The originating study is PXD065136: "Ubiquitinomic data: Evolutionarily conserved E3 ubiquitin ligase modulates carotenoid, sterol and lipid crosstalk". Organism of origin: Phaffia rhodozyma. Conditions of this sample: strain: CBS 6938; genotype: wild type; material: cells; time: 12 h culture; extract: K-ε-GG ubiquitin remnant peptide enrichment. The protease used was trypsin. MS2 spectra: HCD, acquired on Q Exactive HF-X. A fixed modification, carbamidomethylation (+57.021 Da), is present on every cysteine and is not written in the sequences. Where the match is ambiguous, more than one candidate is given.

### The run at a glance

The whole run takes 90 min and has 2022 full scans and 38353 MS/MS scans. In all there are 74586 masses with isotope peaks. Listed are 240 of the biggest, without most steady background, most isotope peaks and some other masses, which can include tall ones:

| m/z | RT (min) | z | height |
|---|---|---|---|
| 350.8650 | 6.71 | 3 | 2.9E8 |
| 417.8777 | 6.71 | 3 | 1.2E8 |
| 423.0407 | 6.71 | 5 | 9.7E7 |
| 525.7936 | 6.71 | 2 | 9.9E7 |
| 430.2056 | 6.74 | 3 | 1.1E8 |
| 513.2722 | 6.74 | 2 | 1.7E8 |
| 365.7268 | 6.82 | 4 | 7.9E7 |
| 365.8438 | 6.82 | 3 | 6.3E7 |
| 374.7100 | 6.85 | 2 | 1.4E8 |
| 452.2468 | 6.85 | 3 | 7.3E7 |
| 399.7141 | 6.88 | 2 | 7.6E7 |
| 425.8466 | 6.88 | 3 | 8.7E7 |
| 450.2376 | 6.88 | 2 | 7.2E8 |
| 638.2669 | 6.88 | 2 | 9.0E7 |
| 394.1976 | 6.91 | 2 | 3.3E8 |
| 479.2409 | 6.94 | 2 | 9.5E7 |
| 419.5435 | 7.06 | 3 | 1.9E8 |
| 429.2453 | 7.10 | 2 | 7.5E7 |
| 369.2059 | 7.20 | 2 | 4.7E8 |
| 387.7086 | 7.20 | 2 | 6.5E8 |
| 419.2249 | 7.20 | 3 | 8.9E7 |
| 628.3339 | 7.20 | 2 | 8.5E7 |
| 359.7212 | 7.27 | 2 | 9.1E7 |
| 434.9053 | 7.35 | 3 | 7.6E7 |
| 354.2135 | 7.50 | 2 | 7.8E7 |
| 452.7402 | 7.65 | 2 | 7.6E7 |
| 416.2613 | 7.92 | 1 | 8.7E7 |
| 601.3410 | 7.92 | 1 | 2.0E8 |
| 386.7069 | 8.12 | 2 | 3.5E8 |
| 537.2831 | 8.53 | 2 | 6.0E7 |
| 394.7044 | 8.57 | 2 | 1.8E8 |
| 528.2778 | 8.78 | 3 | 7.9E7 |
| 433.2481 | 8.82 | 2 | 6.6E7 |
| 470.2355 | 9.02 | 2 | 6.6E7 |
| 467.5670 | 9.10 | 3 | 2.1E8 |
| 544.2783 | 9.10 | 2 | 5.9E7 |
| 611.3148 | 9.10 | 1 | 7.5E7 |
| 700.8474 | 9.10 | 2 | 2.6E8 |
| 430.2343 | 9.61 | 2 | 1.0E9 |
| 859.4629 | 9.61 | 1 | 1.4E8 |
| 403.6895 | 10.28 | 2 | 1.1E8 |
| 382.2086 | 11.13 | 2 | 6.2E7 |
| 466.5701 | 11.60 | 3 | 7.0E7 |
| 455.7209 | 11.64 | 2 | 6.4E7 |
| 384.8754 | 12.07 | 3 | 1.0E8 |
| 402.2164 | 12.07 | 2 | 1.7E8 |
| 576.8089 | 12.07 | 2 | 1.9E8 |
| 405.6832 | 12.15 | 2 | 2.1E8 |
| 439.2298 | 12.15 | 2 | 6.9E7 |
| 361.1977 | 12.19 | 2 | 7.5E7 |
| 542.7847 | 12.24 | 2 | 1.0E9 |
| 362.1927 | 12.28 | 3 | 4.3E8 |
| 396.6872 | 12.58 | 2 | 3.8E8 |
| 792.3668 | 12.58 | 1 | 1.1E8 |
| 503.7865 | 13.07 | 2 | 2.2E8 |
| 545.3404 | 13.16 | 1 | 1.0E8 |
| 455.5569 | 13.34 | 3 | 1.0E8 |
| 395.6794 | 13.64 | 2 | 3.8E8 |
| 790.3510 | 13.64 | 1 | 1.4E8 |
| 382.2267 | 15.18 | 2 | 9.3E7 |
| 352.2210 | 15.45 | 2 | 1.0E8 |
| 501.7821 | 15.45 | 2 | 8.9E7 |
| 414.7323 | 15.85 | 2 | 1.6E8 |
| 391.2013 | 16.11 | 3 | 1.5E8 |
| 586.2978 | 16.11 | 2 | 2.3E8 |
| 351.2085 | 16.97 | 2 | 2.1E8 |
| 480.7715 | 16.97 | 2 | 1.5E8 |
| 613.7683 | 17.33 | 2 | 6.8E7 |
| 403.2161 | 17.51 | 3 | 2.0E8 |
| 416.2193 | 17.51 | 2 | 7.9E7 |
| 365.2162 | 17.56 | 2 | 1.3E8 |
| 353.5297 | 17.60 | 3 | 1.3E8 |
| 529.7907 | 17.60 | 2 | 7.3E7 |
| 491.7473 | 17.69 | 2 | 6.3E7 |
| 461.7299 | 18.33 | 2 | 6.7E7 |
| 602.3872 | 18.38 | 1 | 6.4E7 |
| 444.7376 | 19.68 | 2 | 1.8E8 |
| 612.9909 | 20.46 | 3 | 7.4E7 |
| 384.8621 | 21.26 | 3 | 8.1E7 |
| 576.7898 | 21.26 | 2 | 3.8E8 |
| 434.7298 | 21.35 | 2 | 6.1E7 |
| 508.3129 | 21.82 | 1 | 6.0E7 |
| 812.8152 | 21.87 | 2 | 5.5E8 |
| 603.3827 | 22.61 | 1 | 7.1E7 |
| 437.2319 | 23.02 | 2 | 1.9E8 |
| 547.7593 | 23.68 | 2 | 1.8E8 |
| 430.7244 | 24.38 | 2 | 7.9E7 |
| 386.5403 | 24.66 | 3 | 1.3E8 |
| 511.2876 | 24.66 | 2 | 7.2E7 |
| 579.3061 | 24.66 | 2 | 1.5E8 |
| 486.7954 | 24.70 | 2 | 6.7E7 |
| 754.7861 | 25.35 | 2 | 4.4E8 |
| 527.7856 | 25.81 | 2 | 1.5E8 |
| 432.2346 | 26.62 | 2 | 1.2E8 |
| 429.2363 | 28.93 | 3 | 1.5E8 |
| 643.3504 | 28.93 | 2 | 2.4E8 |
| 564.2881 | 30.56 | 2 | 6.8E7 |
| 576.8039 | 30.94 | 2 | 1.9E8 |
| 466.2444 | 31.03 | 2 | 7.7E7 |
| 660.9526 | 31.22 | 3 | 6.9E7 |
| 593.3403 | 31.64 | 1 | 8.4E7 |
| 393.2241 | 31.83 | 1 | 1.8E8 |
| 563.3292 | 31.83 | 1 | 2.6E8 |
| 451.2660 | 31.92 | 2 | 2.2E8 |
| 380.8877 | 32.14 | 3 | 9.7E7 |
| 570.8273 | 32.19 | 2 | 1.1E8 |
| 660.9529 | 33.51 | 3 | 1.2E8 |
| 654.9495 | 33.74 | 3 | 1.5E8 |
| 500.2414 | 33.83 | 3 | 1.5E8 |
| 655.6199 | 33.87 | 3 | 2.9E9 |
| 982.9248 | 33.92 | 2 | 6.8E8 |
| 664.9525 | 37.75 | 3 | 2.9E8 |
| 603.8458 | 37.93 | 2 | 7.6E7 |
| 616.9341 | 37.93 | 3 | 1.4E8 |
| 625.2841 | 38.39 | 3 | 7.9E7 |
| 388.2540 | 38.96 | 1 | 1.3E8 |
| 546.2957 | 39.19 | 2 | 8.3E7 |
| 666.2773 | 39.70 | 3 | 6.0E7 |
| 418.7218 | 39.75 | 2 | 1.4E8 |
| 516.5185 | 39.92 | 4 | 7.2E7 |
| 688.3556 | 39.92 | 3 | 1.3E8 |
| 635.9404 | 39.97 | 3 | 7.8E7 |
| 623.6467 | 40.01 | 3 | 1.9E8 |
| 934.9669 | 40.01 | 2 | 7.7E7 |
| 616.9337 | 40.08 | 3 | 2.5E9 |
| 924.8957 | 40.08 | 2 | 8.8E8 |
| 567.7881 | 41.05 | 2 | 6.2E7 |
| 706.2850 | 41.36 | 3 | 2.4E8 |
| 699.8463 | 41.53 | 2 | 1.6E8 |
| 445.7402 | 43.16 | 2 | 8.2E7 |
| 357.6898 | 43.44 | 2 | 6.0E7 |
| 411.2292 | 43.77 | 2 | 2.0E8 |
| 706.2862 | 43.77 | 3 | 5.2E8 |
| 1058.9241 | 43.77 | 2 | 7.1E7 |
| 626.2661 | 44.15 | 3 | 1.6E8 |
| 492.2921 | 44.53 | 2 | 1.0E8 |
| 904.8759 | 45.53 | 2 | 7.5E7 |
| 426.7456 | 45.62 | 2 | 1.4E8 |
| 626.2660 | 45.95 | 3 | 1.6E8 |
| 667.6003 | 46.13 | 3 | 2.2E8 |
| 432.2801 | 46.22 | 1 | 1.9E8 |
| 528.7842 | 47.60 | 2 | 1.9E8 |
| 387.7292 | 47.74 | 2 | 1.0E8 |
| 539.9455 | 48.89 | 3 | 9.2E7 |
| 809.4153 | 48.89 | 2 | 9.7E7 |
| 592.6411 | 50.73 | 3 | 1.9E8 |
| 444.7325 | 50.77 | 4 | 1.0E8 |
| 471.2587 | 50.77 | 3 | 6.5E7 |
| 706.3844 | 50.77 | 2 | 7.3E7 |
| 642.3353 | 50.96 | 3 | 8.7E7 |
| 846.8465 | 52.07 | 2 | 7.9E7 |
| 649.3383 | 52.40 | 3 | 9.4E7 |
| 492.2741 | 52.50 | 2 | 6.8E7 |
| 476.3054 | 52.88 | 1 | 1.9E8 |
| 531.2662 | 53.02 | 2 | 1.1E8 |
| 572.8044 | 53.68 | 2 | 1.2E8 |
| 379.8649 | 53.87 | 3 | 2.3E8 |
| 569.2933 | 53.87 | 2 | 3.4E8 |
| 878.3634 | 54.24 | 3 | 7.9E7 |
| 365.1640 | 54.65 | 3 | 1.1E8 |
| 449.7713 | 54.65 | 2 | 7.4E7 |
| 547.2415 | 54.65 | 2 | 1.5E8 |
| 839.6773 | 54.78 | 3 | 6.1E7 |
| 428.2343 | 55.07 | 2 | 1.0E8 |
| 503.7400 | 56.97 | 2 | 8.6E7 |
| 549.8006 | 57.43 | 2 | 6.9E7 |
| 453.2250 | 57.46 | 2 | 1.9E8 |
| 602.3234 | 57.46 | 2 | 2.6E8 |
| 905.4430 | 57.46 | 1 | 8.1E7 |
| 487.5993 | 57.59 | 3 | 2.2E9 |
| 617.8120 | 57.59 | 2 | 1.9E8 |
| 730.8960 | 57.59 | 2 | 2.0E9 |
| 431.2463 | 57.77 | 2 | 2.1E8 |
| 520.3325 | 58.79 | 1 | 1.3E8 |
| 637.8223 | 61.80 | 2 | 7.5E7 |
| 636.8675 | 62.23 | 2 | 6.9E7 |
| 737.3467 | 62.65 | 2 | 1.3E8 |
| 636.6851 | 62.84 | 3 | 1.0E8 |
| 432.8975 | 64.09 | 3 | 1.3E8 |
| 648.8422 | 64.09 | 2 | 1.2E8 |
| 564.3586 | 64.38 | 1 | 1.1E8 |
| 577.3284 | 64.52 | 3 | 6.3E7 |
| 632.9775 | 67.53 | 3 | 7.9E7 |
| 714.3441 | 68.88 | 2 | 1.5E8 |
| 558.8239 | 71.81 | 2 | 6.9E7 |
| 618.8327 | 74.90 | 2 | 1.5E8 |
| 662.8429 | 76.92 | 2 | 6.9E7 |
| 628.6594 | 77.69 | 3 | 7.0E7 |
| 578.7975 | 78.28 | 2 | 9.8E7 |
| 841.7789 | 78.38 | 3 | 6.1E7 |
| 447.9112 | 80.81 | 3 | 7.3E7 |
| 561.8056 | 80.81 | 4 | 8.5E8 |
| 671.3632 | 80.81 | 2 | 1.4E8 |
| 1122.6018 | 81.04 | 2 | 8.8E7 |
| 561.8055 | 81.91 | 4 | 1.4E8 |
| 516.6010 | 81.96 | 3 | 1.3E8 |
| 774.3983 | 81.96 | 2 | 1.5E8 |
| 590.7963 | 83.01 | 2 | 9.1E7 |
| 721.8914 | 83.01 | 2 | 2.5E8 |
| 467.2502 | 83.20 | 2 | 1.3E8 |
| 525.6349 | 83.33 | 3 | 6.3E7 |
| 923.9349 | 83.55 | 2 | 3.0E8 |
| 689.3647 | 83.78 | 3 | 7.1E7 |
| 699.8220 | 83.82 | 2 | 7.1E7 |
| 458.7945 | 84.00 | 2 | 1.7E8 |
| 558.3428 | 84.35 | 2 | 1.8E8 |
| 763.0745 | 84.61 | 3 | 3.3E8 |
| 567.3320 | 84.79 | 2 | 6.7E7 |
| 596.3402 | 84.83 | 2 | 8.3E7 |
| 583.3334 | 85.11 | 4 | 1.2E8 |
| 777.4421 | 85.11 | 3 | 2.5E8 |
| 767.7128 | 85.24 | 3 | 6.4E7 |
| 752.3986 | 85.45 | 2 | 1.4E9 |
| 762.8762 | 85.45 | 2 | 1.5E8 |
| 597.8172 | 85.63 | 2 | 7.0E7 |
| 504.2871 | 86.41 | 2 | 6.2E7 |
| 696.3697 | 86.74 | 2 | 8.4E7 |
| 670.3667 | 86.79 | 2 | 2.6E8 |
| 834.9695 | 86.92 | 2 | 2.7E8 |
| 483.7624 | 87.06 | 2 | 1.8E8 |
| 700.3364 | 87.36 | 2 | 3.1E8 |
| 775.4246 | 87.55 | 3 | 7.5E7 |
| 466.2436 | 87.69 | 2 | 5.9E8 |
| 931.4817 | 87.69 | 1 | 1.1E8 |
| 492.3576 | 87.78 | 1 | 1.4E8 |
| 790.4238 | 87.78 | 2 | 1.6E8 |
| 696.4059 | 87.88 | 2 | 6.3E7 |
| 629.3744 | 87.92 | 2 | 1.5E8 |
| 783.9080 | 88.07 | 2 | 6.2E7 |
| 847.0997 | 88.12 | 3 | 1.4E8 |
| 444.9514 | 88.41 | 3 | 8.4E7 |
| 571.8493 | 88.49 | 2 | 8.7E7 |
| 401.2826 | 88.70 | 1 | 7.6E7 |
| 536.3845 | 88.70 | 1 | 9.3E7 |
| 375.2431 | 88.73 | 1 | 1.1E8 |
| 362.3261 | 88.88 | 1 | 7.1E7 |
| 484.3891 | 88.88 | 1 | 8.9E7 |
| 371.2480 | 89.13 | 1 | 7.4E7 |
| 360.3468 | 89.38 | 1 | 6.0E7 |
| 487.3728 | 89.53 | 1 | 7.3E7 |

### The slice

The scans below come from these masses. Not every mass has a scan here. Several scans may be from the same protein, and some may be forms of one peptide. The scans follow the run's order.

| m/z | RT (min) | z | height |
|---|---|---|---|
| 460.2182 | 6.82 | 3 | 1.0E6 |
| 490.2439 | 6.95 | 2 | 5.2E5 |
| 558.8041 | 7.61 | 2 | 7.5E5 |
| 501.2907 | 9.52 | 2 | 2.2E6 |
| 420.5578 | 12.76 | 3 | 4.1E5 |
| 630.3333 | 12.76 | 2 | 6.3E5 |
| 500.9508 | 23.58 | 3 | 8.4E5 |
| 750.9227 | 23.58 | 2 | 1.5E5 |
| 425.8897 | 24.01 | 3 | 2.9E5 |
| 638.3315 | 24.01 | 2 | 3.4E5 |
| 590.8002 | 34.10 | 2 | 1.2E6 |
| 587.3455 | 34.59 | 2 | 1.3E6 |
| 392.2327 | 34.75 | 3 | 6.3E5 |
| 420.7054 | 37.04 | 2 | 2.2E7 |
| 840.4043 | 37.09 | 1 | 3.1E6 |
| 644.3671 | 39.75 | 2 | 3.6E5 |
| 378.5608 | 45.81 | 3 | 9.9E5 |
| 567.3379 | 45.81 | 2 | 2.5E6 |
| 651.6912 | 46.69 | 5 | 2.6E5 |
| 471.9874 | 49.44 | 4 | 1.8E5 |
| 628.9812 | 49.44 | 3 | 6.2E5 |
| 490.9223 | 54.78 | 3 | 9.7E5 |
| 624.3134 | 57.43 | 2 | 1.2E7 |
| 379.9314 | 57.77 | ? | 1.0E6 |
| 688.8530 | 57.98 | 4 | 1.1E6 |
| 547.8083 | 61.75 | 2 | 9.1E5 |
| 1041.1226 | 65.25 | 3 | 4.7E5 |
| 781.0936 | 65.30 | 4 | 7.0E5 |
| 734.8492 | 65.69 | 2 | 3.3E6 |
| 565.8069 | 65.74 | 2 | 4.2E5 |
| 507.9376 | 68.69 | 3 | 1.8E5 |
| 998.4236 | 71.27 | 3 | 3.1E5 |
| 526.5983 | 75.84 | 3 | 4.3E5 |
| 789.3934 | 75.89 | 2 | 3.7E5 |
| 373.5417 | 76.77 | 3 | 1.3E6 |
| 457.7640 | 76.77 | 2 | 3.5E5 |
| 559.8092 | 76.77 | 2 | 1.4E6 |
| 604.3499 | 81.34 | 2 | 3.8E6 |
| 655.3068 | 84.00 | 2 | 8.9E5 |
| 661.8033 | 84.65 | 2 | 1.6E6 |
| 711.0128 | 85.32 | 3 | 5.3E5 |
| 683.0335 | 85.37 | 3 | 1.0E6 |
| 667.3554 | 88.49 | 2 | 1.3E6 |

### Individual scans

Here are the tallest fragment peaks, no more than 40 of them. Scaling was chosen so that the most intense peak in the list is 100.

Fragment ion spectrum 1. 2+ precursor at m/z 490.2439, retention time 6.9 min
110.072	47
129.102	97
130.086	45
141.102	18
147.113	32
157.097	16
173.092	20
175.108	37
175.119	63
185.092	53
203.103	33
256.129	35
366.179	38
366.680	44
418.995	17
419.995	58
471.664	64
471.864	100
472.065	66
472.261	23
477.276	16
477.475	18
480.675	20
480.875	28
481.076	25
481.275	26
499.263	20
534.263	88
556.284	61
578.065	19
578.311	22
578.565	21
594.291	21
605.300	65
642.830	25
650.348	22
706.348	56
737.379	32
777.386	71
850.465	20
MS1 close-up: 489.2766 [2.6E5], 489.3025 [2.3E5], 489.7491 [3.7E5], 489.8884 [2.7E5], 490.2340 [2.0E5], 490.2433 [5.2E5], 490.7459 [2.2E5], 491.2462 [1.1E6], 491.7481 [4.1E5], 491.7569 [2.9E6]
Annotation:
534.263,y6+
777.386,y9+
605.300,y7+
175.119,y1+
706.348,y8+
185.092,b2-H2O+
175.108,a2+
256.129,b3-H2O+
203.103,b2+
Rank 1: TTATAGGASSR
Confidence in the match: 0.99
Other candidates: none
Source protein: Kinesin-domain-containing protein (A0A0F7SZ60, Phaffia rhodozyma)

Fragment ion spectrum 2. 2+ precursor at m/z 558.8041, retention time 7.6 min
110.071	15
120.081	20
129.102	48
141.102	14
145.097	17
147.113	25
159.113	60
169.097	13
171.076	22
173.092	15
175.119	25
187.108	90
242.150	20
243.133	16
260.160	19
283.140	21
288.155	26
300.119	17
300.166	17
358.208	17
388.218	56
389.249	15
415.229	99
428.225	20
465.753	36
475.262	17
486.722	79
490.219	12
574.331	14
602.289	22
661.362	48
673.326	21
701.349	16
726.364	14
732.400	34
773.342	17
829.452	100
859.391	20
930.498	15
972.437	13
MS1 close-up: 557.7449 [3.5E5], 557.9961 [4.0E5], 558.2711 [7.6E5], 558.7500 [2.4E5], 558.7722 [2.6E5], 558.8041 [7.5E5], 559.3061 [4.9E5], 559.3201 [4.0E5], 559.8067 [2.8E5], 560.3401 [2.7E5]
Annotation:
829.452,y7+
415.229,y7++
187.108,b2+
159.113,a2+
661.362,y5+
129.102,y1-H2O+
465.753,y8++
732.400,y6+
288.155,b3+
147.113,y1+
428.225,internal ANK(gg)
260.160,a3+
389.249,y2+
930.498,y8+
574.331,y4+
169.097,b2-H2O+
Rank 1: SVTPASANK(gg)K
Confidence in the match: 0.98
Other candidates: none
Source protein: ADP-ribosylation factor GTPase activator (A0A0F7SJ67, Phaffia rhodozyma)

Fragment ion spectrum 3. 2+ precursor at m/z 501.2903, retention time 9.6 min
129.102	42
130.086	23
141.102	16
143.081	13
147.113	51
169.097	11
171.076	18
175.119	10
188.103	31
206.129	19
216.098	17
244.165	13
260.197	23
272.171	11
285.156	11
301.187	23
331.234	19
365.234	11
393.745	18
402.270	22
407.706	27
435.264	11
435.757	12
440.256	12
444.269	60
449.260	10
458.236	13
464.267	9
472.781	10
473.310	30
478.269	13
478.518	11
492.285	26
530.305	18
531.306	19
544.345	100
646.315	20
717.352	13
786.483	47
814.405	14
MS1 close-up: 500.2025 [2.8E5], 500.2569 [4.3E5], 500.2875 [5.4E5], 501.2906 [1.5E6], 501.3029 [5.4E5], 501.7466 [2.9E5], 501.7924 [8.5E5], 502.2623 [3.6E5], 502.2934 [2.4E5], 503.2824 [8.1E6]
Annotation:
544.345,y6+
444.269,y8++
147.113,y1+
786.483,y7+
129.102,y1-H2O+
188.103,a2+
473.310,y5+
492.285,prec-H2O++
260.197,y2+
130.086,y1-NH3+
402.270,y4+
331.234,y3+
393.745,y7++
216.098,b2+
143.081,internal AA
458.236,b3+
435.757,y8-NH3++
285.156,internal AAAA
435.264,y8-H2O++
Rank 1: NTK(gg)AAAALK
Confidence in the match: 0.99
Other candidates: none
Source protein: Large ribosomal subunit protein eL22 (A0A0F7SG15, Phaffia rhodozyma)

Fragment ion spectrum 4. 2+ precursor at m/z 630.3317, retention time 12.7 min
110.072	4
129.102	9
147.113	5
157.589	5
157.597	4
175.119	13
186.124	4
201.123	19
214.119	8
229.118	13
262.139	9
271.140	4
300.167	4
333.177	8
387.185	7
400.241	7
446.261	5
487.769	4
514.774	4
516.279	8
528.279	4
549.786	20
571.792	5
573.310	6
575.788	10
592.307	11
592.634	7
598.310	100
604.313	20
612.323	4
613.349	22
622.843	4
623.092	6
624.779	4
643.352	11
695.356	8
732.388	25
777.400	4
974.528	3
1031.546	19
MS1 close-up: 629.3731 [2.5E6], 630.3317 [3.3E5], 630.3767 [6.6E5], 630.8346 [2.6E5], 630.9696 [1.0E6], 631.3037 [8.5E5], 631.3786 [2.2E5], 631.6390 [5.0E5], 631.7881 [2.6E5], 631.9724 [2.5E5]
Annotation:
732.388,y7+
1031.546,y9+
201.123,a2+
229.118,b2+
262.139,y2+
129.102,y1-H2O+
333.177,y3+
516.279,y9++
446.261,y4+
571.792,y10-H2O++
147.113,y1+
528.279,b4+
487.769,y8++
974.528,y8+
Rank 1: VEGK(gg)TGQLADK
Confidence in the match: 0.99
Other candidates: none
Source protein: Large ribosomal subunit protein eL22 (A0A0F7SG15, Phaffia rhodozyma)

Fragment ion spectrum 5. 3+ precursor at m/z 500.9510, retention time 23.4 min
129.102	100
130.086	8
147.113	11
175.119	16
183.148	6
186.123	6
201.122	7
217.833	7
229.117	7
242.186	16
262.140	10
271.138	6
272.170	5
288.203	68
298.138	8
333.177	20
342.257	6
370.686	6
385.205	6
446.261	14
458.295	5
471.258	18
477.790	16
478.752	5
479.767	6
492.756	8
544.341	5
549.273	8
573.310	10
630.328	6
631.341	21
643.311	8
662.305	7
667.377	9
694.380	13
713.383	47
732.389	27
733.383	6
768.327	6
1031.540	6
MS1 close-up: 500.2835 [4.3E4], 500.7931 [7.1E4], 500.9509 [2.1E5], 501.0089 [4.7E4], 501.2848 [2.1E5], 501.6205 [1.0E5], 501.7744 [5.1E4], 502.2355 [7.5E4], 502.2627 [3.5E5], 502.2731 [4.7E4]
Relative to scan 4, the neutral mass is about 241.18 Da heavier. The peaks in common include that scan's y1+, y2+, y3+, y4+, y7+ and y9+.
Annotation:
129.102,y1-H2O+
732.389,y7+
631.341,y6+
333.177,y3+
242.186,b2+
446.261,y4+
694.380,y12++
147.113,y1+
262.140,y2+
130.086,y1-NH3+
630.328,y11++
1031.540,y9+
Rank 1: IKVEGK(gg)TGQLADK
Confidence in the match: 0.95
Other candidates: none
Source protein: Large ribosomal subunit protein eL22 (A0A0F7SG15, Phaffia rhodozyma)

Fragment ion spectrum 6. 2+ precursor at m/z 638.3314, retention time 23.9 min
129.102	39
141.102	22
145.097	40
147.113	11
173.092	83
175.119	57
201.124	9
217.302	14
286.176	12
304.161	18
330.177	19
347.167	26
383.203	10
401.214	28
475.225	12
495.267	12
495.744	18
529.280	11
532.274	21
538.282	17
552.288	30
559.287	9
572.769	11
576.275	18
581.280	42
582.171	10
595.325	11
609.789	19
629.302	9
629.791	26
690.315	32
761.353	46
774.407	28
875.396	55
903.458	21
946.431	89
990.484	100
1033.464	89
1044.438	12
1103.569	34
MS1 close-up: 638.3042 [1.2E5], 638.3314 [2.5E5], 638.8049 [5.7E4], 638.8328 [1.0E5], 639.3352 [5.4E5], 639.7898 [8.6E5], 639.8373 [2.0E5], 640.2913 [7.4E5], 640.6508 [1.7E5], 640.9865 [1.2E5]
Annotation:
990.484,y7+
173.092,b2+
175.119,y1+
145.097,a2+
1103.569,y8+
552.288,y8++
774.407,y5+
532.274,y4+
903.458,y6+
495.744,y7++
304.161,y2+
286.176,b3+
Rank 1: TALSEK(gg)EVER
Confidence in the match: 0.99
Other candidates: none
Source protein: RhoGEF GTPase (A0A0F7SRK2, Phaffia rhodozyma)

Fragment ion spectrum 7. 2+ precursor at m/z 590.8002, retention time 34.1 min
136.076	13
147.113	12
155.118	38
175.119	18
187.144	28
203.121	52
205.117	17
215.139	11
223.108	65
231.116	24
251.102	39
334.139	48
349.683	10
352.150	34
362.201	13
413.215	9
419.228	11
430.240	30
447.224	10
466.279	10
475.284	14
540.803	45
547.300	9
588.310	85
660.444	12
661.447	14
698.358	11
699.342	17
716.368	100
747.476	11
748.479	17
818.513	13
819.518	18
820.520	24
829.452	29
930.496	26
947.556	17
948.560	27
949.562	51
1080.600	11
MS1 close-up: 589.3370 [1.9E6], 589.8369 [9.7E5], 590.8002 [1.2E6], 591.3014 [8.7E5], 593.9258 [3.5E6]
Annotation:
716.368,y7+
588.310,y6+
223.108,a2+
334.139,b3-H2O+
251.102,b2+
352.150,b3+
430.240,y4+
829.452,y8+
187.144,internal TI-CO
930.496,y9+
175.119,y1+
699.342,y7-NH3+
136.076,immonium Y
698.358,y7-H2O+
215.139,internal TI
447.224,b4-H2O+
349.683,y7-H2O++
413.215,y4-NH3+
Rank 1: SYTIQGTPSAR
Confidence in the match: 0.99
Other candidates: none
Source protein: Kinesin-domain-containing protein (A0A0F7SZ60, Phaffia rhodozyma)

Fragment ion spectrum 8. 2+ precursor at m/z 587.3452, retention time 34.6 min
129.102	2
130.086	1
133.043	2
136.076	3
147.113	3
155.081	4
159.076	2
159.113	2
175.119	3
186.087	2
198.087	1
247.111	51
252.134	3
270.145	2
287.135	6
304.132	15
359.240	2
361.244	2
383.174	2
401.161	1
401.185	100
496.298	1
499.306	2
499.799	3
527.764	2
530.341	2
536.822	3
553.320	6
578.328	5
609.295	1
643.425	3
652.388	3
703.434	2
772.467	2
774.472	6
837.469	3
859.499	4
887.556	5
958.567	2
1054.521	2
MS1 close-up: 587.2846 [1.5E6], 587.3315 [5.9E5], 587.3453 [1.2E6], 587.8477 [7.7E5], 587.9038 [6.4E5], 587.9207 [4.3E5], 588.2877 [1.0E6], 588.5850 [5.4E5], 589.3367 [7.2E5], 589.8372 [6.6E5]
Annotation:
774.472,y7+
287.135,b3+
887.556,y8+
147.113,y1+
499.799,y9-NH3++
536.822,y10++
159.076,b2+
361.244,y3+
129.102,y1-H2O+
703.434,y6+
499.306,y9-H2O++
130.086,y1-NH3+
Rank 1: TGQLADKVTLK
Confidence in the match: 0.90
Other candidates: none
Source protein: Large ribosomal subunit protein eL22 (A0A0F7SG15, Phaffia rhodozyma)

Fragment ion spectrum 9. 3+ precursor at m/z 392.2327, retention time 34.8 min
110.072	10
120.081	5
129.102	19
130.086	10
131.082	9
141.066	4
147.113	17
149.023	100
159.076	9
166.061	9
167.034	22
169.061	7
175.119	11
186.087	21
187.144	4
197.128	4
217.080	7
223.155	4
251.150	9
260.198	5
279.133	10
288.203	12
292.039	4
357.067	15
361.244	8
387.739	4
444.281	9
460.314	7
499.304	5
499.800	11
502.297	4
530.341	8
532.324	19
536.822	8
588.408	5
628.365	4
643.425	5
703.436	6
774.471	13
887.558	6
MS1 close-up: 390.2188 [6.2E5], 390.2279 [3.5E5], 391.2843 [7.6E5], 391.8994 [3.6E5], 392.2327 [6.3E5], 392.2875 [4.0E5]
Annotation:
129.102,y1-H2O+
147.113,y1+
774.471,y7+
499.800,y9-NH3++
130.086,y1-NH3+
159.076,b2+
131.082,a2+
444.281,y8++
361.244,y3+
536.822,y10++
460.314,y4+
887.558,y8+
703.436,y6+
499.304,y9-H2O++
260.198,y2+
588.408,y5+
141.066,b2-H2O+
387.739,y7++
Rank 1: TGQLADKVTLK as its M+1 isotope
Confidence in the match: 0.99
Other candidates: none
Source protein: Large ribosomal subunit protein eL22 (A0A0F7SG15, Phaffia rhodozyma)

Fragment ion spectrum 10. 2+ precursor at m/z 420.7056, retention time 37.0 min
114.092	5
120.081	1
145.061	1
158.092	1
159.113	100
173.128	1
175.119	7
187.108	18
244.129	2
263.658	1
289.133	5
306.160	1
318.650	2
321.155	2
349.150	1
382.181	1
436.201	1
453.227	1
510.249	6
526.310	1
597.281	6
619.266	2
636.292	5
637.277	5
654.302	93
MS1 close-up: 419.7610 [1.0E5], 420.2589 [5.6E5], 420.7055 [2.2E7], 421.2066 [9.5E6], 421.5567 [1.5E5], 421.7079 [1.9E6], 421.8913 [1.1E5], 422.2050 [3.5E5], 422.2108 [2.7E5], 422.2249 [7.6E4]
Annotation:
159.113,a2+
654.302,y6+
187.108,b2+
175.119,y1+
597.281,y5+
510.249,y4+
636.292,y6-H2O+
637.277,y6-NH3+
289.133,y2-NH3+
318.650,y6-H2O++
244.129,b3+
453.227,y3+
349.150,internal GSGF
306.160,y2+
158.092,y1-NH3+
436.201,y3-NH3+
120.081,immonium F
145.061,internal GS
Rank 1: SVGSGFMR
Confidence in the match: 0.99
Other candidates: none
Source protein: Large ribosomal subunit protein eL22 (A0A0F7SG15, Phaffia rhodozyma)

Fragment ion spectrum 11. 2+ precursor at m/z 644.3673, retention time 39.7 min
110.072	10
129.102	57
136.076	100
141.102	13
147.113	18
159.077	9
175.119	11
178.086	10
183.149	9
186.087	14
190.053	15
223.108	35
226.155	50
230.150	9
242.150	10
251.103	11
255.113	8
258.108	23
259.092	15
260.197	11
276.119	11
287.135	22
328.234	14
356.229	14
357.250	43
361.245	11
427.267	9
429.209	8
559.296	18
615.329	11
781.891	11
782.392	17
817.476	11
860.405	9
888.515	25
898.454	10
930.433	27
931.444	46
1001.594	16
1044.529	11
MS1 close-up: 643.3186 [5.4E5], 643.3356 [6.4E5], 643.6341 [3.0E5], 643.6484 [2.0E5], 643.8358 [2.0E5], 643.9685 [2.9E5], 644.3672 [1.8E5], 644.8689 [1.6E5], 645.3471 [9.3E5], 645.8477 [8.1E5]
Against scan 8, the neutral mass is about 114.04 Da heavier. Shared peaks include that scan's b2+, b3+, y1+ and y3+. Moved by the same mass: that scan's y6+ to 817.476, y7+ to 888.515, y8+ to 1001.594.
Annotation:
129.102,y1-H2O+
888.515,y7+
287.135,b3+
147.113,y1+
1001.594,y8+
260.197,y2+
361.245,y3+
817.476,y6+
159.077,b2+
Rank 1: TGQLADK(gg)VTLK
Confidence in the match: 0.99
Other candidates: none
Source protein: Large ribosomal subunit protein eL22 (A0A0F7SG15, Phaffia rhodozyma)

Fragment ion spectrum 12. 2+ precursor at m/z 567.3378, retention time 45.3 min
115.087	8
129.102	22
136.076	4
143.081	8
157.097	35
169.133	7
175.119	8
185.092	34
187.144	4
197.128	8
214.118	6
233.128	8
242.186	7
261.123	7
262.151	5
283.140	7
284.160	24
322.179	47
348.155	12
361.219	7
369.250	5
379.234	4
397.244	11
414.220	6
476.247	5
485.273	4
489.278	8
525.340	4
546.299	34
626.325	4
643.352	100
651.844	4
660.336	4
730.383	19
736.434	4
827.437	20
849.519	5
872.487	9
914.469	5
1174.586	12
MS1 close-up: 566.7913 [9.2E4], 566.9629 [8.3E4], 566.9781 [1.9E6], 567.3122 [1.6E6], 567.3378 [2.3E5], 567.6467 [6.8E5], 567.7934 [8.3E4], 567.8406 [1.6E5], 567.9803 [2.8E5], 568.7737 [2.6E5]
Annotation:
129.102,y1-H2O+
143.081,b2+
115.087,a2+
214.118,b3+
849.519,y6+
485.273,b9-H2O++
736.434,y5+
Rank 1: AAAALK(gg)TVFK
Confidence in the match: 0.85
Other candidates: none
Source protein: Large ribosomal subunit protein eL22 (A0A0F7SG15, Phaffia rhodozyma)

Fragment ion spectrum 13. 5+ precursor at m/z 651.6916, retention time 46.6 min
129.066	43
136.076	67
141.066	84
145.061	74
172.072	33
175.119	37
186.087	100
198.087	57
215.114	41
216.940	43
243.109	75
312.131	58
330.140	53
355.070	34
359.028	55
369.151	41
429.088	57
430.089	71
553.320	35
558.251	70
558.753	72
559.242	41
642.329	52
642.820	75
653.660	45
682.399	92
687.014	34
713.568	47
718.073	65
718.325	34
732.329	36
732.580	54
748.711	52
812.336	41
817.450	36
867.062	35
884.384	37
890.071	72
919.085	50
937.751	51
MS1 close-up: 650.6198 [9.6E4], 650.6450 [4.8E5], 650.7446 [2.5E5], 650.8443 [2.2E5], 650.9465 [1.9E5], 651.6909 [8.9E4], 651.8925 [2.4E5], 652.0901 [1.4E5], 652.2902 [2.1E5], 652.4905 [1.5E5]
Annotation: no ion series assigned
Rank 1: not identified

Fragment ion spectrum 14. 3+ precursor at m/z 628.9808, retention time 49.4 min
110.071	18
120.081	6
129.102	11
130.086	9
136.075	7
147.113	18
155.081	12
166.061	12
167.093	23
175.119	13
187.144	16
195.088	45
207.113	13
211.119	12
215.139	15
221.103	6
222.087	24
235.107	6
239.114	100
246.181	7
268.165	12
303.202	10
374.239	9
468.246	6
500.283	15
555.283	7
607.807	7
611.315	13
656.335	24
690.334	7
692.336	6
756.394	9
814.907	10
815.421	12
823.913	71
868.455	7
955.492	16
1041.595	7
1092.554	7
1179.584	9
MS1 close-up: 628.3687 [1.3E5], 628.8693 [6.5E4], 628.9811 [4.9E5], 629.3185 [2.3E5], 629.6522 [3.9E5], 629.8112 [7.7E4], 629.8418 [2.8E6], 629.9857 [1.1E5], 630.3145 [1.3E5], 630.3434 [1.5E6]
Annotation:
239.114,b2+
823.913,y16++
110.071,immonium H
147.113,y1+
955.492,y9+
268.165,internal PGI
211.119,a2+
155.081,internal PG
129.102,y1-H2O+
303.202,y3+
814.907,y16-H2O++
374.239,y4+
1179.584,y11+
130.086,y1-NH3+
1092.554,y10+
136.075,immonium Y
868.455,y8+
246.181,y2+
690.334,y13++
221.103,b2-H2O+
468.246,internal PGIAE
Rank 1: THPGIAESHSSMYLAGVK
Confidence in the match: 0.99
Other candidates: none
Source protein: Kinesin-domain-containing protein (A0A0F7SZ60, Phaffia rhodozyma)

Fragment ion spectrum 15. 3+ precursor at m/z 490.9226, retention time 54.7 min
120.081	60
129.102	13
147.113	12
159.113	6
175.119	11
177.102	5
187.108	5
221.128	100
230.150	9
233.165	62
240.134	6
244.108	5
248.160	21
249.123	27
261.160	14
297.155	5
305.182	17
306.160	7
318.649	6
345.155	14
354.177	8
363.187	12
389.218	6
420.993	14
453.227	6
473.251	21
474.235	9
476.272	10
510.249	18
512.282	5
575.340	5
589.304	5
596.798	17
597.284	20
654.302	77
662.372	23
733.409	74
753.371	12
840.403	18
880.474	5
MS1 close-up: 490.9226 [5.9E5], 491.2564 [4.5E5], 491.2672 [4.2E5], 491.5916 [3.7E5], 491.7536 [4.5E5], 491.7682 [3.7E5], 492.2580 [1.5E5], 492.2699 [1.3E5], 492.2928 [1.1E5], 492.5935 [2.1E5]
Compared with scan 10, this peptide measures about 630.35 Da heavier. Recurring here: that scan's y1+, y2+, y3+, y4+, y5+ and y6+.
Annotation:
654.302,y6+
233.165,a2+
120.081,immonium F
597.284,y5+
510.249,y4+
840.403,y8+
596.798,y10-H2O++
261.160,b2+
753.371,y7+
175.119,y1+
306.160,y2+
318.649,y6-H2O++
389.218,b3+
453.227,y3+
159.113,internal SV-CO
187.108,internal SV
Rank 1: FIQK(gg)SVGSGFMR
Confidence in the match: 0.99
Other candidates: none
Source protein: Large ribosomal subunit protein eL22 (A0A0F7SG15, Phaffia rhodozyma)

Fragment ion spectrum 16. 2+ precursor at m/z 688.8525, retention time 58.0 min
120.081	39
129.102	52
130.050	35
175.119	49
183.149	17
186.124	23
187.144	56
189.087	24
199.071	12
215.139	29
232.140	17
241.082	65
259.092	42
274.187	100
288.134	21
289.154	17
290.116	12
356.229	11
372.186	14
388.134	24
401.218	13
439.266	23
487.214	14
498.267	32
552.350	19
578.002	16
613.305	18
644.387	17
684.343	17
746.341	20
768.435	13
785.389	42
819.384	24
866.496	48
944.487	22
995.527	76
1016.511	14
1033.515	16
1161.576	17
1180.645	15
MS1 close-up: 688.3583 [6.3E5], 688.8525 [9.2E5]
Annotation:
187.144,a2+
175.119,y1+
215.139,b2+
819.384,y7+
1161.576,y10+
1033.515,y9+
Rank 1: TLQTLGLEEESR as its M+1 isotope
Confidence in the match: 0.40
Other candidates: none
Source protein: Nuclear pore complex protein Nup85 (A0A0F7SRQ7, Phaffia rhodozyma), if the peptide is right

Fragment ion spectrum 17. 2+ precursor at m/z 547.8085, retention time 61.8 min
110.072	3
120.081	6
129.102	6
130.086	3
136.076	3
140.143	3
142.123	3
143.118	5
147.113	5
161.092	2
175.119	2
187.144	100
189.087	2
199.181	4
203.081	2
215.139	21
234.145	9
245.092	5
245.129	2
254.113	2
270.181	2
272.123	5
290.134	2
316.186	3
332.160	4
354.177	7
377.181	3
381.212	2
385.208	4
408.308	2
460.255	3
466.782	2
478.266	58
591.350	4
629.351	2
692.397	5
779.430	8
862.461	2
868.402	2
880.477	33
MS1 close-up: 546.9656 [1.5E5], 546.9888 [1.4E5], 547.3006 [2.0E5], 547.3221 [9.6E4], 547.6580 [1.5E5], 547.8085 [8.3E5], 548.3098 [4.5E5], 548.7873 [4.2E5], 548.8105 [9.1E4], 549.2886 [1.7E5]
Annotation:
187.144,a2+
478.266,y4+
880.477,y8+
215.139,b2+
234.145,y2+
779.430,y7+
129.102,y1-H2O+
120.081,immonium F
272.123,internal TST-H2O
692.397,y6+
147.113,y1+
332.160,internal PFS
385.208,b4-H2O+
591.350,y5+
460.255,y4-H2O+
130.086,y1-NH3+
316.186,b3+
290.134,internal TST
862.461,y8-H2O+
381.212,y3+
189.087,internal TS
161.092,internal TS-CO
245.129,internal PF
Rank 1: TITSTIPFSK
Confidence in the match: 0.99
Other candidates: none
Source protein: Large ribosomal subunit protein eL22 (A0A0F7SG15, Phaffia rhodozyma)

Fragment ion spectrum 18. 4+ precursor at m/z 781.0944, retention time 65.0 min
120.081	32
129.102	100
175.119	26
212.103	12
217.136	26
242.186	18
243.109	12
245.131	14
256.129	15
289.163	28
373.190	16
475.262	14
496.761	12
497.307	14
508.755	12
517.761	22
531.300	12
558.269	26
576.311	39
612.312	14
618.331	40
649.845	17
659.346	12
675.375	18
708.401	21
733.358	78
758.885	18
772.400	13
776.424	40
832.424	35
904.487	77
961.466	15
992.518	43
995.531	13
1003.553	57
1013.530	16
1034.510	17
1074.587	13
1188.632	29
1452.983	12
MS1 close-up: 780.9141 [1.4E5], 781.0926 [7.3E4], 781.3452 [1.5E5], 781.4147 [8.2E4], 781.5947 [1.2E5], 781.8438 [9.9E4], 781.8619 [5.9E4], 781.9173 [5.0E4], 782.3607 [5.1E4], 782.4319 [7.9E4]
Annotation:
733.358,y5+
618.331,y4+
832.424,y6+
120.081,immonium F
289.163,y2+
175.119,y1+
708.401,b7+
242.186,b2+
1013.530,b10+
961.466,y7+
256.129,internal PSA
497.307,b5+
995.531,b10-H2O+
531.300,y3+
Rank 1: KIPSAPNFGTLDDDNDDDDDEVDSK(gg)NR
Confidence in the match: 0.90
Other candidates: none
Source protein: Kinesin-domain-containing protein (A0A0F7SZ60, Phaffia rhodozyma)

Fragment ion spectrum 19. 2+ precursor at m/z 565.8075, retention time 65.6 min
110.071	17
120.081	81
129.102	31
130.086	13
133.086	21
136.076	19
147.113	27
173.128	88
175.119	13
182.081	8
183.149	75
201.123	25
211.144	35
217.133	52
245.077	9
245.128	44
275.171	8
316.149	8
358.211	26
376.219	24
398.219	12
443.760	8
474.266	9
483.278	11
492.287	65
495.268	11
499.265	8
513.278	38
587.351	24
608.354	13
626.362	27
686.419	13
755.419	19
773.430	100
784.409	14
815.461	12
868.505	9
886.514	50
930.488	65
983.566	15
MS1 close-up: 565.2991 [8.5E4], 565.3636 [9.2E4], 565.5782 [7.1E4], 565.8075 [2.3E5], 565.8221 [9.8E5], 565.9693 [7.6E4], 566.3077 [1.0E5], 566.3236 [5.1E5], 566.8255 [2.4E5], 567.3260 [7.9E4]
Annotation:
173.128,a2+
930.488,y8+
201.123,b2+
587.351,y5+
686.419,y6+
175.119,y1+
815.461,y7+
474.266,y4+
316.149,b3+
Rank 1: TVDEVIEAVR
Confidence in the match: 0.99
Other candidates: none
Source protein: Ribosomal protein L31, mitochondrial (A0A0F7SKA3, Phaffia rhodozyma)
Looks chimeric with: FPIFIHTQK [z=2] - y1+ 147.113, b2+ 245.128, y2+ 275.171, b3+ 358.211, y3+ 376.219, y4+ 513.278, y5+ 626.362, b6+ 755.419, y6+ 773.430, y7+ 886.514, y8+ 983.566

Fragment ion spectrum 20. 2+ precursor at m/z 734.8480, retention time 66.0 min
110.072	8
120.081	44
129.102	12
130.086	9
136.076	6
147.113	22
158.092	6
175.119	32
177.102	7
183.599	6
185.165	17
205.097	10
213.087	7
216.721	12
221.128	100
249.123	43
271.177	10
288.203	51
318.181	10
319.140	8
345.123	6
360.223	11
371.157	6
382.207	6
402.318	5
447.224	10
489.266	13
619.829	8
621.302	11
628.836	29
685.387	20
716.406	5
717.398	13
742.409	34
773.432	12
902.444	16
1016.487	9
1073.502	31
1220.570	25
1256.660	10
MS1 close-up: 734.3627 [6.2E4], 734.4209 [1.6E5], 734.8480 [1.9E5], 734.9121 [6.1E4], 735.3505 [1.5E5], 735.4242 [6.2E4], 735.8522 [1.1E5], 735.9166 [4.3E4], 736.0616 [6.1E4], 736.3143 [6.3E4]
Annotation:
221.128,a2+
120.081,immonium F
249.123,b2+
742.409,y7+
1073.502,y10+
1220.570,y11+
147.113,y1+
685.387,y6+
902.444,y8+
489.266,y4+
129.102,y1-H2O+
360.223,y3+
205.097,internal FG
1016.487,y9+
130.086,y1-NH3+
319.140,internal FGN
177.102,internal FG-CO
Rank 1: TFFGNCGPVENVK
Confidence in the match: 0.99
Other candidates: none
Source protein: rRNA processing protein RRP7 (A0A0F7SNH4, Phaffia rhodozyma)

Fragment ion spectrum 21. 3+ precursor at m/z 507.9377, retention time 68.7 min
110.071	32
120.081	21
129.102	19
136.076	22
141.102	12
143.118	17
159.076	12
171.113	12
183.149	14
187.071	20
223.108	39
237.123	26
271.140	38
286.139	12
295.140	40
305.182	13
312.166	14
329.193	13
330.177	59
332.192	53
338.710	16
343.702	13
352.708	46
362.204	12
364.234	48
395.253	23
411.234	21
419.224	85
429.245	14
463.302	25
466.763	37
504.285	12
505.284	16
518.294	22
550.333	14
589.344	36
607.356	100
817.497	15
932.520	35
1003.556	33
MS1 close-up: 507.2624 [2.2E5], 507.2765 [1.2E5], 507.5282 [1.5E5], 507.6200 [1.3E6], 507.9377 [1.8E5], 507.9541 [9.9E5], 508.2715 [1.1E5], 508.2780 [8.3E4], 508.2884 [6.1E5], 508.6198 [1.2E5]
Annotation: no ion series assigned
Rank 1: no peptide assigned

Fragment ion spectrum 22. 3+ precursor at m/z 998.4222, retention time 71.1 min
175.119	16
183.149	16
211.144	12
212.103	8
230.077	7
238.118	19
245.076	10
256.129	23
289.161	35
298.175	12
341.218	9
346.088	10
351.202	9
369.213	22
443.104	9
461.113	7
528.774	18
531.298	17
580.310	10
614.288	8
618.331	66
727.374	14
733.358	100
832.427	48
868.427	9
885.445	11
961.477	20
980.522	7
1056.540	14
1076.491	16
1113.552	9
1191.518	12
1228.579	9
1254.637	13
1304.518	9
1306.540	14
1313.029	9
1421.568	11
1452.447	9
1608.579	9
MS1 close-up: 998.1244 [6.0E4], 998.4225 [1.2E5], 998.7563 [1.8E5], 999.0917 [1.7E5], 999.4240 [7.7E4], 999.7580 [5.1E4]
Against scan 18, the neutral mass is about 128.10 Da lighter. Shared peaks include that scan's y1+, y2+, y3+, y4+, y5+, y6+ and y7+. Shifted by that mass: scan 18's b5+ to 369.213 (b4+ here), b7+ to 580.310 (b6+ here), b10+ to 885.445 (b9+ here).
Annotation:
733.358,y5+
618.331,y4+
832.427,y6+
289.161,y2+
256.129,internal PSA
369.213,b4+
961.477,y7+
238.118,internal PSA-H2O
531.298,y3+
175.119,y1+
183.149,a2+
1076.491,y8+
1306.540,y10+
727.374,b7+
1191.518,y9+
211.144,b2+
298.175,b3+
885.445,b9+
1421.568,y11+
580.310,b6+
346.088,internal DDD
245.076,internal DE
1304.518,y22-NH3++
351.202,b4-H2O+
1313.029,y22++
1228.579,b12+
1113.552,b11+
341.218,a4+
868.427,b9-NH3+
614.288,internal PSAPNF
212.103,internal PN
230.077,internal DN
461.113,internal DDDD
980.522,b10-H2O+
Rank 1: IPSAPNFGTLDDDNDDDDDEVDSK(gg)NR
Confidence in the match: 0.99
Other candidates: none
Source protein: Kinesin-domain-containing protein (A0A0F7SZ60, Phaffia rhodozyma)

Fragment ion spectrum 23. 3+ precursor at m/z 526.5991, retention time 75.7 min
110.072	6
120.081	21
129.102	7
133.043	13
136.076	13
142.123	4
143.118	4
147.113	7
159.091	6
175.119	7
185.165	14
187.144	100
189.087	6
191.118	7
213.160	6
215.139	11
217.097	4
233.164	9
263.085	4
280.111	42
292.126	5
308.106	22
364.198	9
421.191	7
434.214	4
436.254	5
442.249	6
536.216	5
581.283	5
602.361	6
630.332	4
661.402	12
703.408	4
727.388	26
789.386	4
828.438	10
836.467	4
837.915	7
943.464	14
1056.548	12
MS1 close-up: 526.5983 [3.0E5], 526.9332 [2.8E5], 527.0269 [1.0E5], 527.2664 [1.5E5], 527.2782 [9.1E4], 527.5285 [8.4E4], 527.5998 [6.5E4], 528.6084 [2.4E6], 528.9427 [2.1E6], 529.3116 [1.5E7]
Annotation:
187.144,a2+
280.111,internal CF-CO
727.388,y7+
308.106,internal CF
120.081,immonium F
943.464,y9+
133.043,immonium C(cam)
1056.548,y10+
215.139,b2+
828.438,y8+
364.198,y7++
147.113,y1+
421.191,internal ICF
129.102,y1-H2O+
110.072,immonium H
536.216,internal CFLD
436.254,y4+
581.283,internal PGHAAF
630.332,y6+
434.214,internal PGHAA
Rank 1: TICFLDTPGHAAFK
Confidence in the match: 0.99
Other candidates: none
Source protein: Translation initiation factor IF-2, mitochondrial (A0A0F7SS37, Phaffia rhodozyma)

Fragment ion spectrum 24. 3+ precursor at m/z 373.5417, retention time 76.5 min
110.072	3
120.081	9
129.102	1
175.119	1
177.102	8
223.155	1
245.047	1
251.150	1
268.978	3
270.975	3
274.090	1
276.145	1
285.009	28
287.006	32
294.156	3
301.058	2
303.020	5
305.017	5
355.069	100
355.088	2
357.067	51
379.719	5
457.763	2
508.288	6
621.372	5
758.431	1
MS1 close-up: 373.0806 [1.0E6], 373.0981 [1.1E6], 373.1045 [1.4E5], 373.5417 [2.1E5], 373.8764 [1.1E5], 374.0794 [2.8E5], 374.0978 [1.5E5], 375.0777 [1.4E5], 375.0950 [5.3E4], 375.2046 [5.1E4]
Annotation:
120.081,immonium F
177.102,a2+
508.288,y4+
379.719,y6++
621.372,y5+
110.072,immonium H
457.763,y8++
175.119,y1+
758.431,y6+
Rank 1: GFGVHISFVR
Confidence in the match: 0.90
Other candidates: none
Source protein: ADP-ribosylation factor GTPase activator (A0A0F7SJ67, Phaffia rhodozyma)

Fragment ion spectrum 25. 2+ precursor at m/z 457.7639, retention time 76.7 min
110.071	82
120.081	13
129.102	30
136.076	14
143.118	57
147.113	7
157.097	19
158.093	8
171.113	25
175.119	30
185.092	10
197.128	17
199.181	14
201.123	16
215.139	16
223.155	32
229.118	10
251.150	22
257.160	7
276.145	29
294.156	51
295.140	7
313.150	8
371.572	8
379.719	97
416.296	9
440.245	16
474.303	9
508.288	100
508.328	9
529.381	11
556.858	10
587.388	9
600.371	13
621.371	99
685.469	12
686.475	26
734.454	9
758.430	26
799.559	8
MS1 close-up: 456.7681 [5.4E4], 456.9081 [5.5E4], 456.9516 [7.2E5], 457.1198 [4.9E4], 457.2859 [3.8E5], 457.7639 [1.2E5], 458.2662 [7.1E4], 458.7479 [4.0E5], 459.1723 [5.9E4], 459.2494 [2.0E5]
Against scan 24, the neutral mass is about 204.09 Da lighter. The two peak together, so the shorter may have broken off the longer in the ion source. Recurring here: scan 24's y1+, y4+, y5+, y6+ and y6++.
Annotation:
508.288,y4+
621.371,y5+
379.719,y6++
110.071,immonium H
294.156,b3+
223.155,internal HI-CO
129.102,a2+
175.119,y1+
276.145,b3-H2O+
758.430,y6+
251.150,internal HI
157.097,b2+
201.123,internal IS
120.081,immonium F
158.093,y1-NH3+
257.160,y2-NH3+
Rank 1: GVHISFVR
Confidence in the match: 0.98
Other candidates: none
Source protein: ADP-ribosylation factor GTPase activator (A0A0F7SJ67, Phaffia rhodozyma)

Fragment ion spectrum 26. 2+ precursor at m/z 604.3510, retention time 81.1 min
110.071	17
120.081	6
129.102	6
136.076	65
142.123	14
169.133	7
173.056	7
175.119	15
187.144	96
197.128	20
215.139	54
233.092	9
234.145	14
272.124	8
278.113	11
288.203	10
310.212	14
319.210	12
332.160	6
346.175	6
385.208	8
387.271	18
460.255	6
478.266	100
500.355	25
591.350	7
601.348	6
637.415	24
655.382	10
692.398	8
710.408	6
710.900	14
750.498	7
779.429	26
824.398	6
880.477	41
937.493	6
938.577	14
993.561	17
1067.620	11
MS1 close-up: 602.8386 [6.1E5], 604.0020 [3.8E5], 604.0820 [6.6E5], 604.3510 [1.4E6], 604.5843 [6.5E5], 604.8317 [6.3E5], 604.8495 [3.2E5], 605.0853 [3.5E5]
Relative to scan 17, this peptide measures about 113.09 Da heavier. The peaks in common include scan 17's y2+, y4+, y5+, y6+, y7+ and y8+.
Annotation:
478.266,y4+
187.144,a2+
215.139,b2+
880.477,y8+
779.429,y7+
197.128,b2-H2O+
993.561,y9+
234.145,y2+
310.212,b3-H2O+
692.398,y6+
591.350,y5+
460.255,y4-H2O+
332.160,internal PFS
129.102,y1-H2O+
120.081,immonium F
Rank 1: LTITSTIPFSK
Confidence in the match: 0.99
Other candidates: none
Source protein: Large ribosomal subunit protein eL22 (A0A0F7SG15, Phaffia rhodozyma)

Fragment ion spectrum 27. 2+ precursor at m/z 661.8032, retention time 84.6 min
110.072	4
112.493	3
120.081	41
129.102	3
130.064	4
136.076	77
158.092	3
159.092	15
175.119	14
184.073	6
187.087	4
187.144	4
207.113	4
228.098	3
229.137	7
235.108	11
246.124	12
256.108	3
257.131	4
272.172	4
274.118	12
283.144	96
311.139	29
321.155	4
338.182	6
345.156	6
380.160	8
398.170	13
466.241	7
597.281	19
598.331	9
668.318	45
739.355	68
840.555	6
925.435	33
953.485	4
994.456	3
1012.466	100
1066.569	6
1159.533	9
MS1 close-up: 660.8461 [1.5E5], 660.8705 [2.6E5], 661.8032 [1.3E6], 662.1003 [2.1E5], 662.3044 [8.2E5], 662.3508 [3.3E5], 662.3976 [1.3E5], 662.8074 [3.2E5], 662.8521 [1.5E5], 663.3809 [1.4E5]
Annotation:
1012.466,y8+
283.144,a2+
136.076,immonium Y
739.355,y6+
668.318,y5+
120.081,immonium F
925.435,y7+
311.139,b2+
597.281,y4+
159.092,immonium W
175.119,y1+
398.170,b3+
274.118,internal SW
246.124,internal SW-CO
235.108,internal FS
1159.533,y9+
380.160,b3-H2O+
466.241,y3+
338.182,y2+
345.156,internal SWA
207.113,internal FS-CO
321.155,y2-NH3+
256.108,internal SW-H2O
994.456,y8-H2O+
158.092,y1-NH3+
Rank 1: YFSWAAMQYR
Confidence in the match: 0.99
Other candidates: none
Source protein: ADP-ribosylation factor GTPase activator (A0A0F7SJ67, Phaffia rhodozyma)

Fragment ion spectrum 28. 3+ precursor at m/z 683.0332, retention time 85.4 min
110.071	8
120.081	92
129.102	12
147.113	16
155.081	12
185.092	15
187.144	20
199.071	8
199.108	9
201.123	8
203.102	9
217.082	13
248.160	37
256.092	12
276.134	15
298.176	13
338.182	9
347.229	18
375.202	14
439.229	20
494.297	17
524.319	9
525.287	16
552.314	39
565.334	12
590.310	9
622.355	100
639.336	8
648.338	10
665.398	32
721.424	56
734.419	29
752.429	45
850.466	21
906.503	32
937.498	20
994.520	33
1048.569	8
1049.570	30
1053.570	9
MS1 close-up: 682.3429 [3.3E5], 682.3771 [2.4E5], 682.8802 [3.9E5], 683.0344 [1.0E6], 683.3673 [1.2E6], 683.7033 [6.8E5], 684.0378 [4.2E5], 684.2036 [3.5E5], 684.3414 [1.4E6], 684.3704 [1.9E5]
Annotation:
622.355,y6+
120.081,immonium F
721.424,y7+
752.429,b7+
552.314,b5+
248.160,y2+
994.520,y10+
906.503,b9+
665.398,b6+
734.419,b7-H2O+
850.466,y8+
439.229,b4+
937.498,y9+
187.144,a2+
347.229,y3+
494.297,y4+
147.113,y1+
185.092,internal SP
276.134,internal GAF
375.202,internal VGAF
298.176,internal LSP
217.082,internal SE
129.102,y1-H2O+
565.334,y5+
155.081,internal PG
648.338,y13++
524.319,a5+
1053.570,b10+
590.310,b12-H2O++
338.182,internal LSH
201.123,internal LS
110.071,immonium H
199.071,internal SE-H2O
Rank 1: TLSHILSPGFGSEVGAFVTK
Confidence in the match: 0.99
Other candidates: none
Source protein: Nuclear pore complex protein Nup85 (A0A0F7SRQ7, Phaffia rhodozyma)

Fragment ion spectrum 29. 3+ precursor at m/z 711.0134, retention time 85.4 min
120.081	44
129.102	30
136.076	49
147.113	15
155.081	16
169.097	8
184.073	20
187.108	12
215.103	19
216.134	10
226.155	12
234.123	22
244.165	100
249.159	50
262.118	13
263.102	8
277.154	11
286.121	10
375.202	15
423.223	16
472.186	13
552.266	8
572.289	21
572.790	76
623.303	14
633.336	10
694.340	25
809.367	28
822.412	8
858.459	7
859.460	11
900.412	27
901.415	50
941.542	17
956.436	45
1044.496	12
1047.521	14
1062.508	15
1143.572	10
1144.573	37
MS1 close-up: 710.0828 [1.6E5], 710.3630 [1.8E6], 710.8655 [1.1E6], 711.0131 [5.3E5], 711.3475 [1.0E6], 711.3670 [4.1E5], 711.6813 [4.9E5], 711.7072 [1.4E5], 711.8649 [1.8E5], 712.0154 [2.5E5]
Annotation:
136.076,immonium Y
956.436,y8+
120.081,immonium F
129.102,y1-H2O+
809.367,y7+
694.340,y6+
215.103,b2+
423.223,y3+
147.113,y1+
1062.508,b10+
623.303,y5+
1044.496,b10-H2O+
187.108,a2+
552.266,y4+
Rank 1: VDYSKPVADSIFDAAEFEK
Confidence in the match: 0.99
Other candidates: none
Source protein: Large ribosomal subunit protein eL22 (A0A0F7SG15, Phaffia rhodozyma)

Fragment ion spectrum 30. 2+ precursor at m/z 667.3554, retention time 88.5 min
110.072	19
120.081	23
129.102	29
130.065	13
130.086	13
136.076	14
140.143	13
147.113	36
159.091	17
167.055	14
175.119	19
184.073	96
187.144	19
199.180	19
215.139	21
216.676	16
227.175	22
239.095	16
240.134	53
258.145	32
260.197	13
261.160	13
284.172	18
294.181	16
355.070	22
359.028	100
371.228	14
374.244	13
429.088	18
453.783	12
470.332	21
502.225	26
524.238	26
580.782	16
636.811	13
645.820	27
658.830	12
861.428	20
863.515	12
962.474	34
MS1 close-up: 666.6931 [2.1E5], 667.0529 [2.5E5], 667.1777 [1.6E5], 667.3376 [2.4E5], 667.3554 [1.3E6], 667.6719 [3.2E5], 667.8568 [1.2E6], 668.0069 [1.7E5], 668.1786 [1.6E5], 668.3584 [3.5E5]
Annotation:
120.081,immonium F
175.119,y1+
159.091,immonium W
658.830,prec-NH3++
Rank 1: GWGLFSAALGAAGR
Confidence in the match: 0.60
Other candidates: KFGDLPSAEELK, probability 0.10
More than one sequence is compatible with the scan.
Source protein: ADP-ribosylation factor GTPase activator (A0A0F7SJ67, Phaffia rhodozyma), if the peptide is right

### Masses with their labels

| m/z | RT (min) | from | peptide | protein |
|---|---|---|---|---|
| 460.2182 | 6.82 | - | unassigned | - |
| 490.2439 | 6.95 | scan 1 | TTATAGGASSR | Kinesin-domain-containing protein (A0A0F7SZ60) |
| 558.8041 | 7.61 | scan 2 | SVTPASANK(gg)K | ADP-ribosylation factor GTPase activator (A0A0F7SJ67) |
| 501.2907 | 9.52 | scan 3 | NTK(gg)AAAALK | Large ribosomal subunit protein eL22 (A0A0F7SG15) |
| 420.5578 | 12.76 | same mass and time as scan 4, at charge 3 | VEGK(gg)TGQLADK | Large ribosomal subunit protein eL22 (A0A0F7SG15) |
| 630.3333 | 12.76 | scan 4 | VEGK(gg)TGQLADK | Large ribosomal subunit protein eL22 (A0A0F7SG15) |
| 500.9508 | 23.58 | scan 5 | IKVEGK(gg)TGQLADK | Large ribosomal subunit protein eL22 (A0A0F7SG15) |
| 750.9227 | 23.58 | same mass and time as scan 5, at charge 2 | IKVEGK(gg)TGQLADK | Large ribosomal subunit protein eL22 (A0A0F7SG15) |
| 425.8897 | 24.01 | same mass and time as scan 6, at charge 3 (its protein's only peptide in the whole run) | TALSEK(gg)EVER | RhoGEF GTPase (A0A0F7SRK2) (rests on one peptide) |
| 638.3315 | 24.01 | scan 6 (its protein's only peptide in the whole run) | TALSEK(gg)EVER | RhoGEF GTPase (A0A0F7SRK2) (rests on one peptide) |
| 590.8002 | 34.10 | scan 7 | SYTIQGTPSAR | Kinesin-domain-containing protein (A0A0F7SZ60) |
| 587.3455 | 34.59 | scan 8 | TGQLADKVTLK | Large ribosomal subunit protein eL22 (A0A0F7SG15) |
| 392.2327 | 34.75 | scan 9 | TGQLADKVTLK as its M+1 isotope | Large ribosomal subunit protein eL22 (A0A0F7SG15) |
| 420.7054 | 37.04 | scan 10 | SVGSGFMR | Large ribosomal subunit protein eL22 (A0A0F7SG15) |
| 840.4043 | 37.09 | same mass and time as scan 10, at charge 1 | SVGSGFMR | Large ribosomal subunit protein eL22 (A0A0F7SG15) |
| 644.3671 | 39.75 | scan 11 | TGQLADK(gg)VTLK | Large ribosomal subunit protein eL22 (A0A0F7SG15) |
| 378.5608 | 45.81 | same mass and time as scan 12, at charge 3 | AAAALK(gg)TVFK | Large ribosomal subunit protein eL22 (A0A0F7SG15) |
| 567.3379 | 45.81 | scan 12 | AAAALK(gg)TVFK | Large ribosomal subunit protein eL22 (A0A0F7SG15) |
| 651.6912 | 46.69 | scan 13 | unassigned | - |
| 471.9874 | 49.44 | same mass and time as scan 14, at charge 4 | THPGIAESHSSMYLAGVK | Kinesin-domain-containing protein (A0A0F7SZ60) |
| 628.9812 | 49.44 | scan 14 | THPGIAESHSSMYLAGVK | Kinesin-domain-containing protein (A0A0F7SZ60) |
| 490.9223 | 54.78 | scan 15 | FIQK(gg)SVGSGFMR | Large ribosomal subunit protein eL22 (A0A0F7SG15) |
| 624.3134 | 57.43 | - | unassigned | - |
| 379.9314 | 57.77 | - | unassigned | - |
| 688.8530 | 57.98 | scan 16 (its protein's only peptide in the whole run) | TLQTLGLEEESR as its M+1 isotope (only a guess) | Nuclear pore complex protein Nup85 (A0A0F7SRQ7), if the peptide is right (rests on one peptide) |
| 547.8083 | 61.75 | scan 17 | TITSTIPFSK | Large ribosomal subunit protein eL22 (A0A0F7SG15) |
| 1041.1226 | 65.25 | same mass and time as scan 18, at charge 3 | KIPSAPNFGTLDDDNDDDDDEVDSK(gg)NR | Kinesin-domain-containing protein (A0A0F7SZ60) |
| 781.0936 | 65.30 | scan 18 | KIPSAPNFGTLDDDNDDDDDEVDSK(gg)NR | Kinesin-domain-containing protein (A0A0F7SZ60) |
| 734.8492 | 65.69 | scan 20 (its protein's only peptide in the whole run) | TFFGNCGPVENVK | rRNA processing protein RRP7 (A0A0F7SNH4) (rests on one peptide) |
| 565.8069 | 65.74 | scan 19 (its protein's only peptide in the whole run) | TVDEVIEAVR | Ribosomal protein L31, mitochondrial (A0A0F7SKA3) (rests on one peptide) |
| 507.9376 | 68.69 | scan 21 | unassigned | - |
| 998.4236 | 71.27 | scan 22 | IPSAPNFGTLDDDNDDDDDEVDSK(gg)NR | Kinesin-domain-containing protein (A0A0F7SZ60) |
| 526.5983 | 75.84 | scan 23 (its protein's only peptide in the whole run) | TICFLDTPGHAAFK | Translation initiation factor IF-2, mitochondrial (A0A0F7SS37) (rests on one peptide) |
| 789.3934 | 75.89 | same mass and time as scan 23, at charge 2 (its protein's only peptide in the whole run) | TICFLDTPGHAAFK | Translation initiation factor IF-2, mitochondrial (A0A0F7SS37) (rests on one peptide) |
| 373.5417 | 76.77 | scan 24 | GFGVHISFVR | ADP-ribosylation factor GTPase activator (A0A0F7SJ67) |
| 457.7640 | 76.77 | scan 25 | GVHISFVR | ADP-ribosylation factor GTPase activator (A0A0F7SJ67) |
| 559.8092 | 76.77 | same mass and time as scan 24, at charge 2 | GFGVHISFVR | ADP-ribosylation factor GTPase activator (A0A0F7SJ67) |
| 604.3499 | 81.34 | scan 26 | LTITSTIPFSK | Large ribosomal subunit protein eL22 (A0A0F7SG15) |
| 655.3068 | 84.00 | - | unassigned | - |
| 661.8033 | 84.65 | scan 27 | YFSWAAMQYR | ADP-ribosylation factor GTPase activator (A0A0F7SJ67) |
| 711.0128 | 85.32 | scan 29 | VDYSKPVADSIFDAAEFEK | Large ribosomal subunit protein eL22 (A0A0F7SG15) |
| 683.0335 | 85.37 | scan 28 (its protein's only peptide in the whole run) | TLSHILSPGFGSEVGAFVTK | Nuclear pore complex protein Nup85 (A0A0F7SRQ7) (rests on one peptide) |
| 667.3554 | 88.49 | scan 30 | GWGLFSAALGAAGR (uncertain) | ADP-ribosylation factor GTPase activator (A0A0F7SJ67), if the peptide is right |

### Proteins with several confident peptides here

- Scans 1, 7, 14, 18 and 22: 5 peptides of Kinesin-domain-containing protein (A0A0F7SZ60, Phaffia rhodozyma). These scans cover residues 39-49, 255-265, 363-380 and 889-915 of its 1062 residues.
- Scans 2, 24, 25 and 27: 4 peptides of ADP-ribosylation factor GTPase activator (A0A0F7SJ67, Phaffia rhodozyma). These scans cover residues 51-60, 106-115 and 435-444 of its 454 residues. Scan 30 may belong here too.
- Scans 3, 4, 5, 8, 9, 10, 11, 12, 15, 17, 26 and 29: 10 peptides of Large ribosomal subunit protein eL22 (A0A0F7SG15, Phaffia rhodozyma). These scans cover residues 5-36, 42-58, 64-74 and 84-95 of its 122 residues.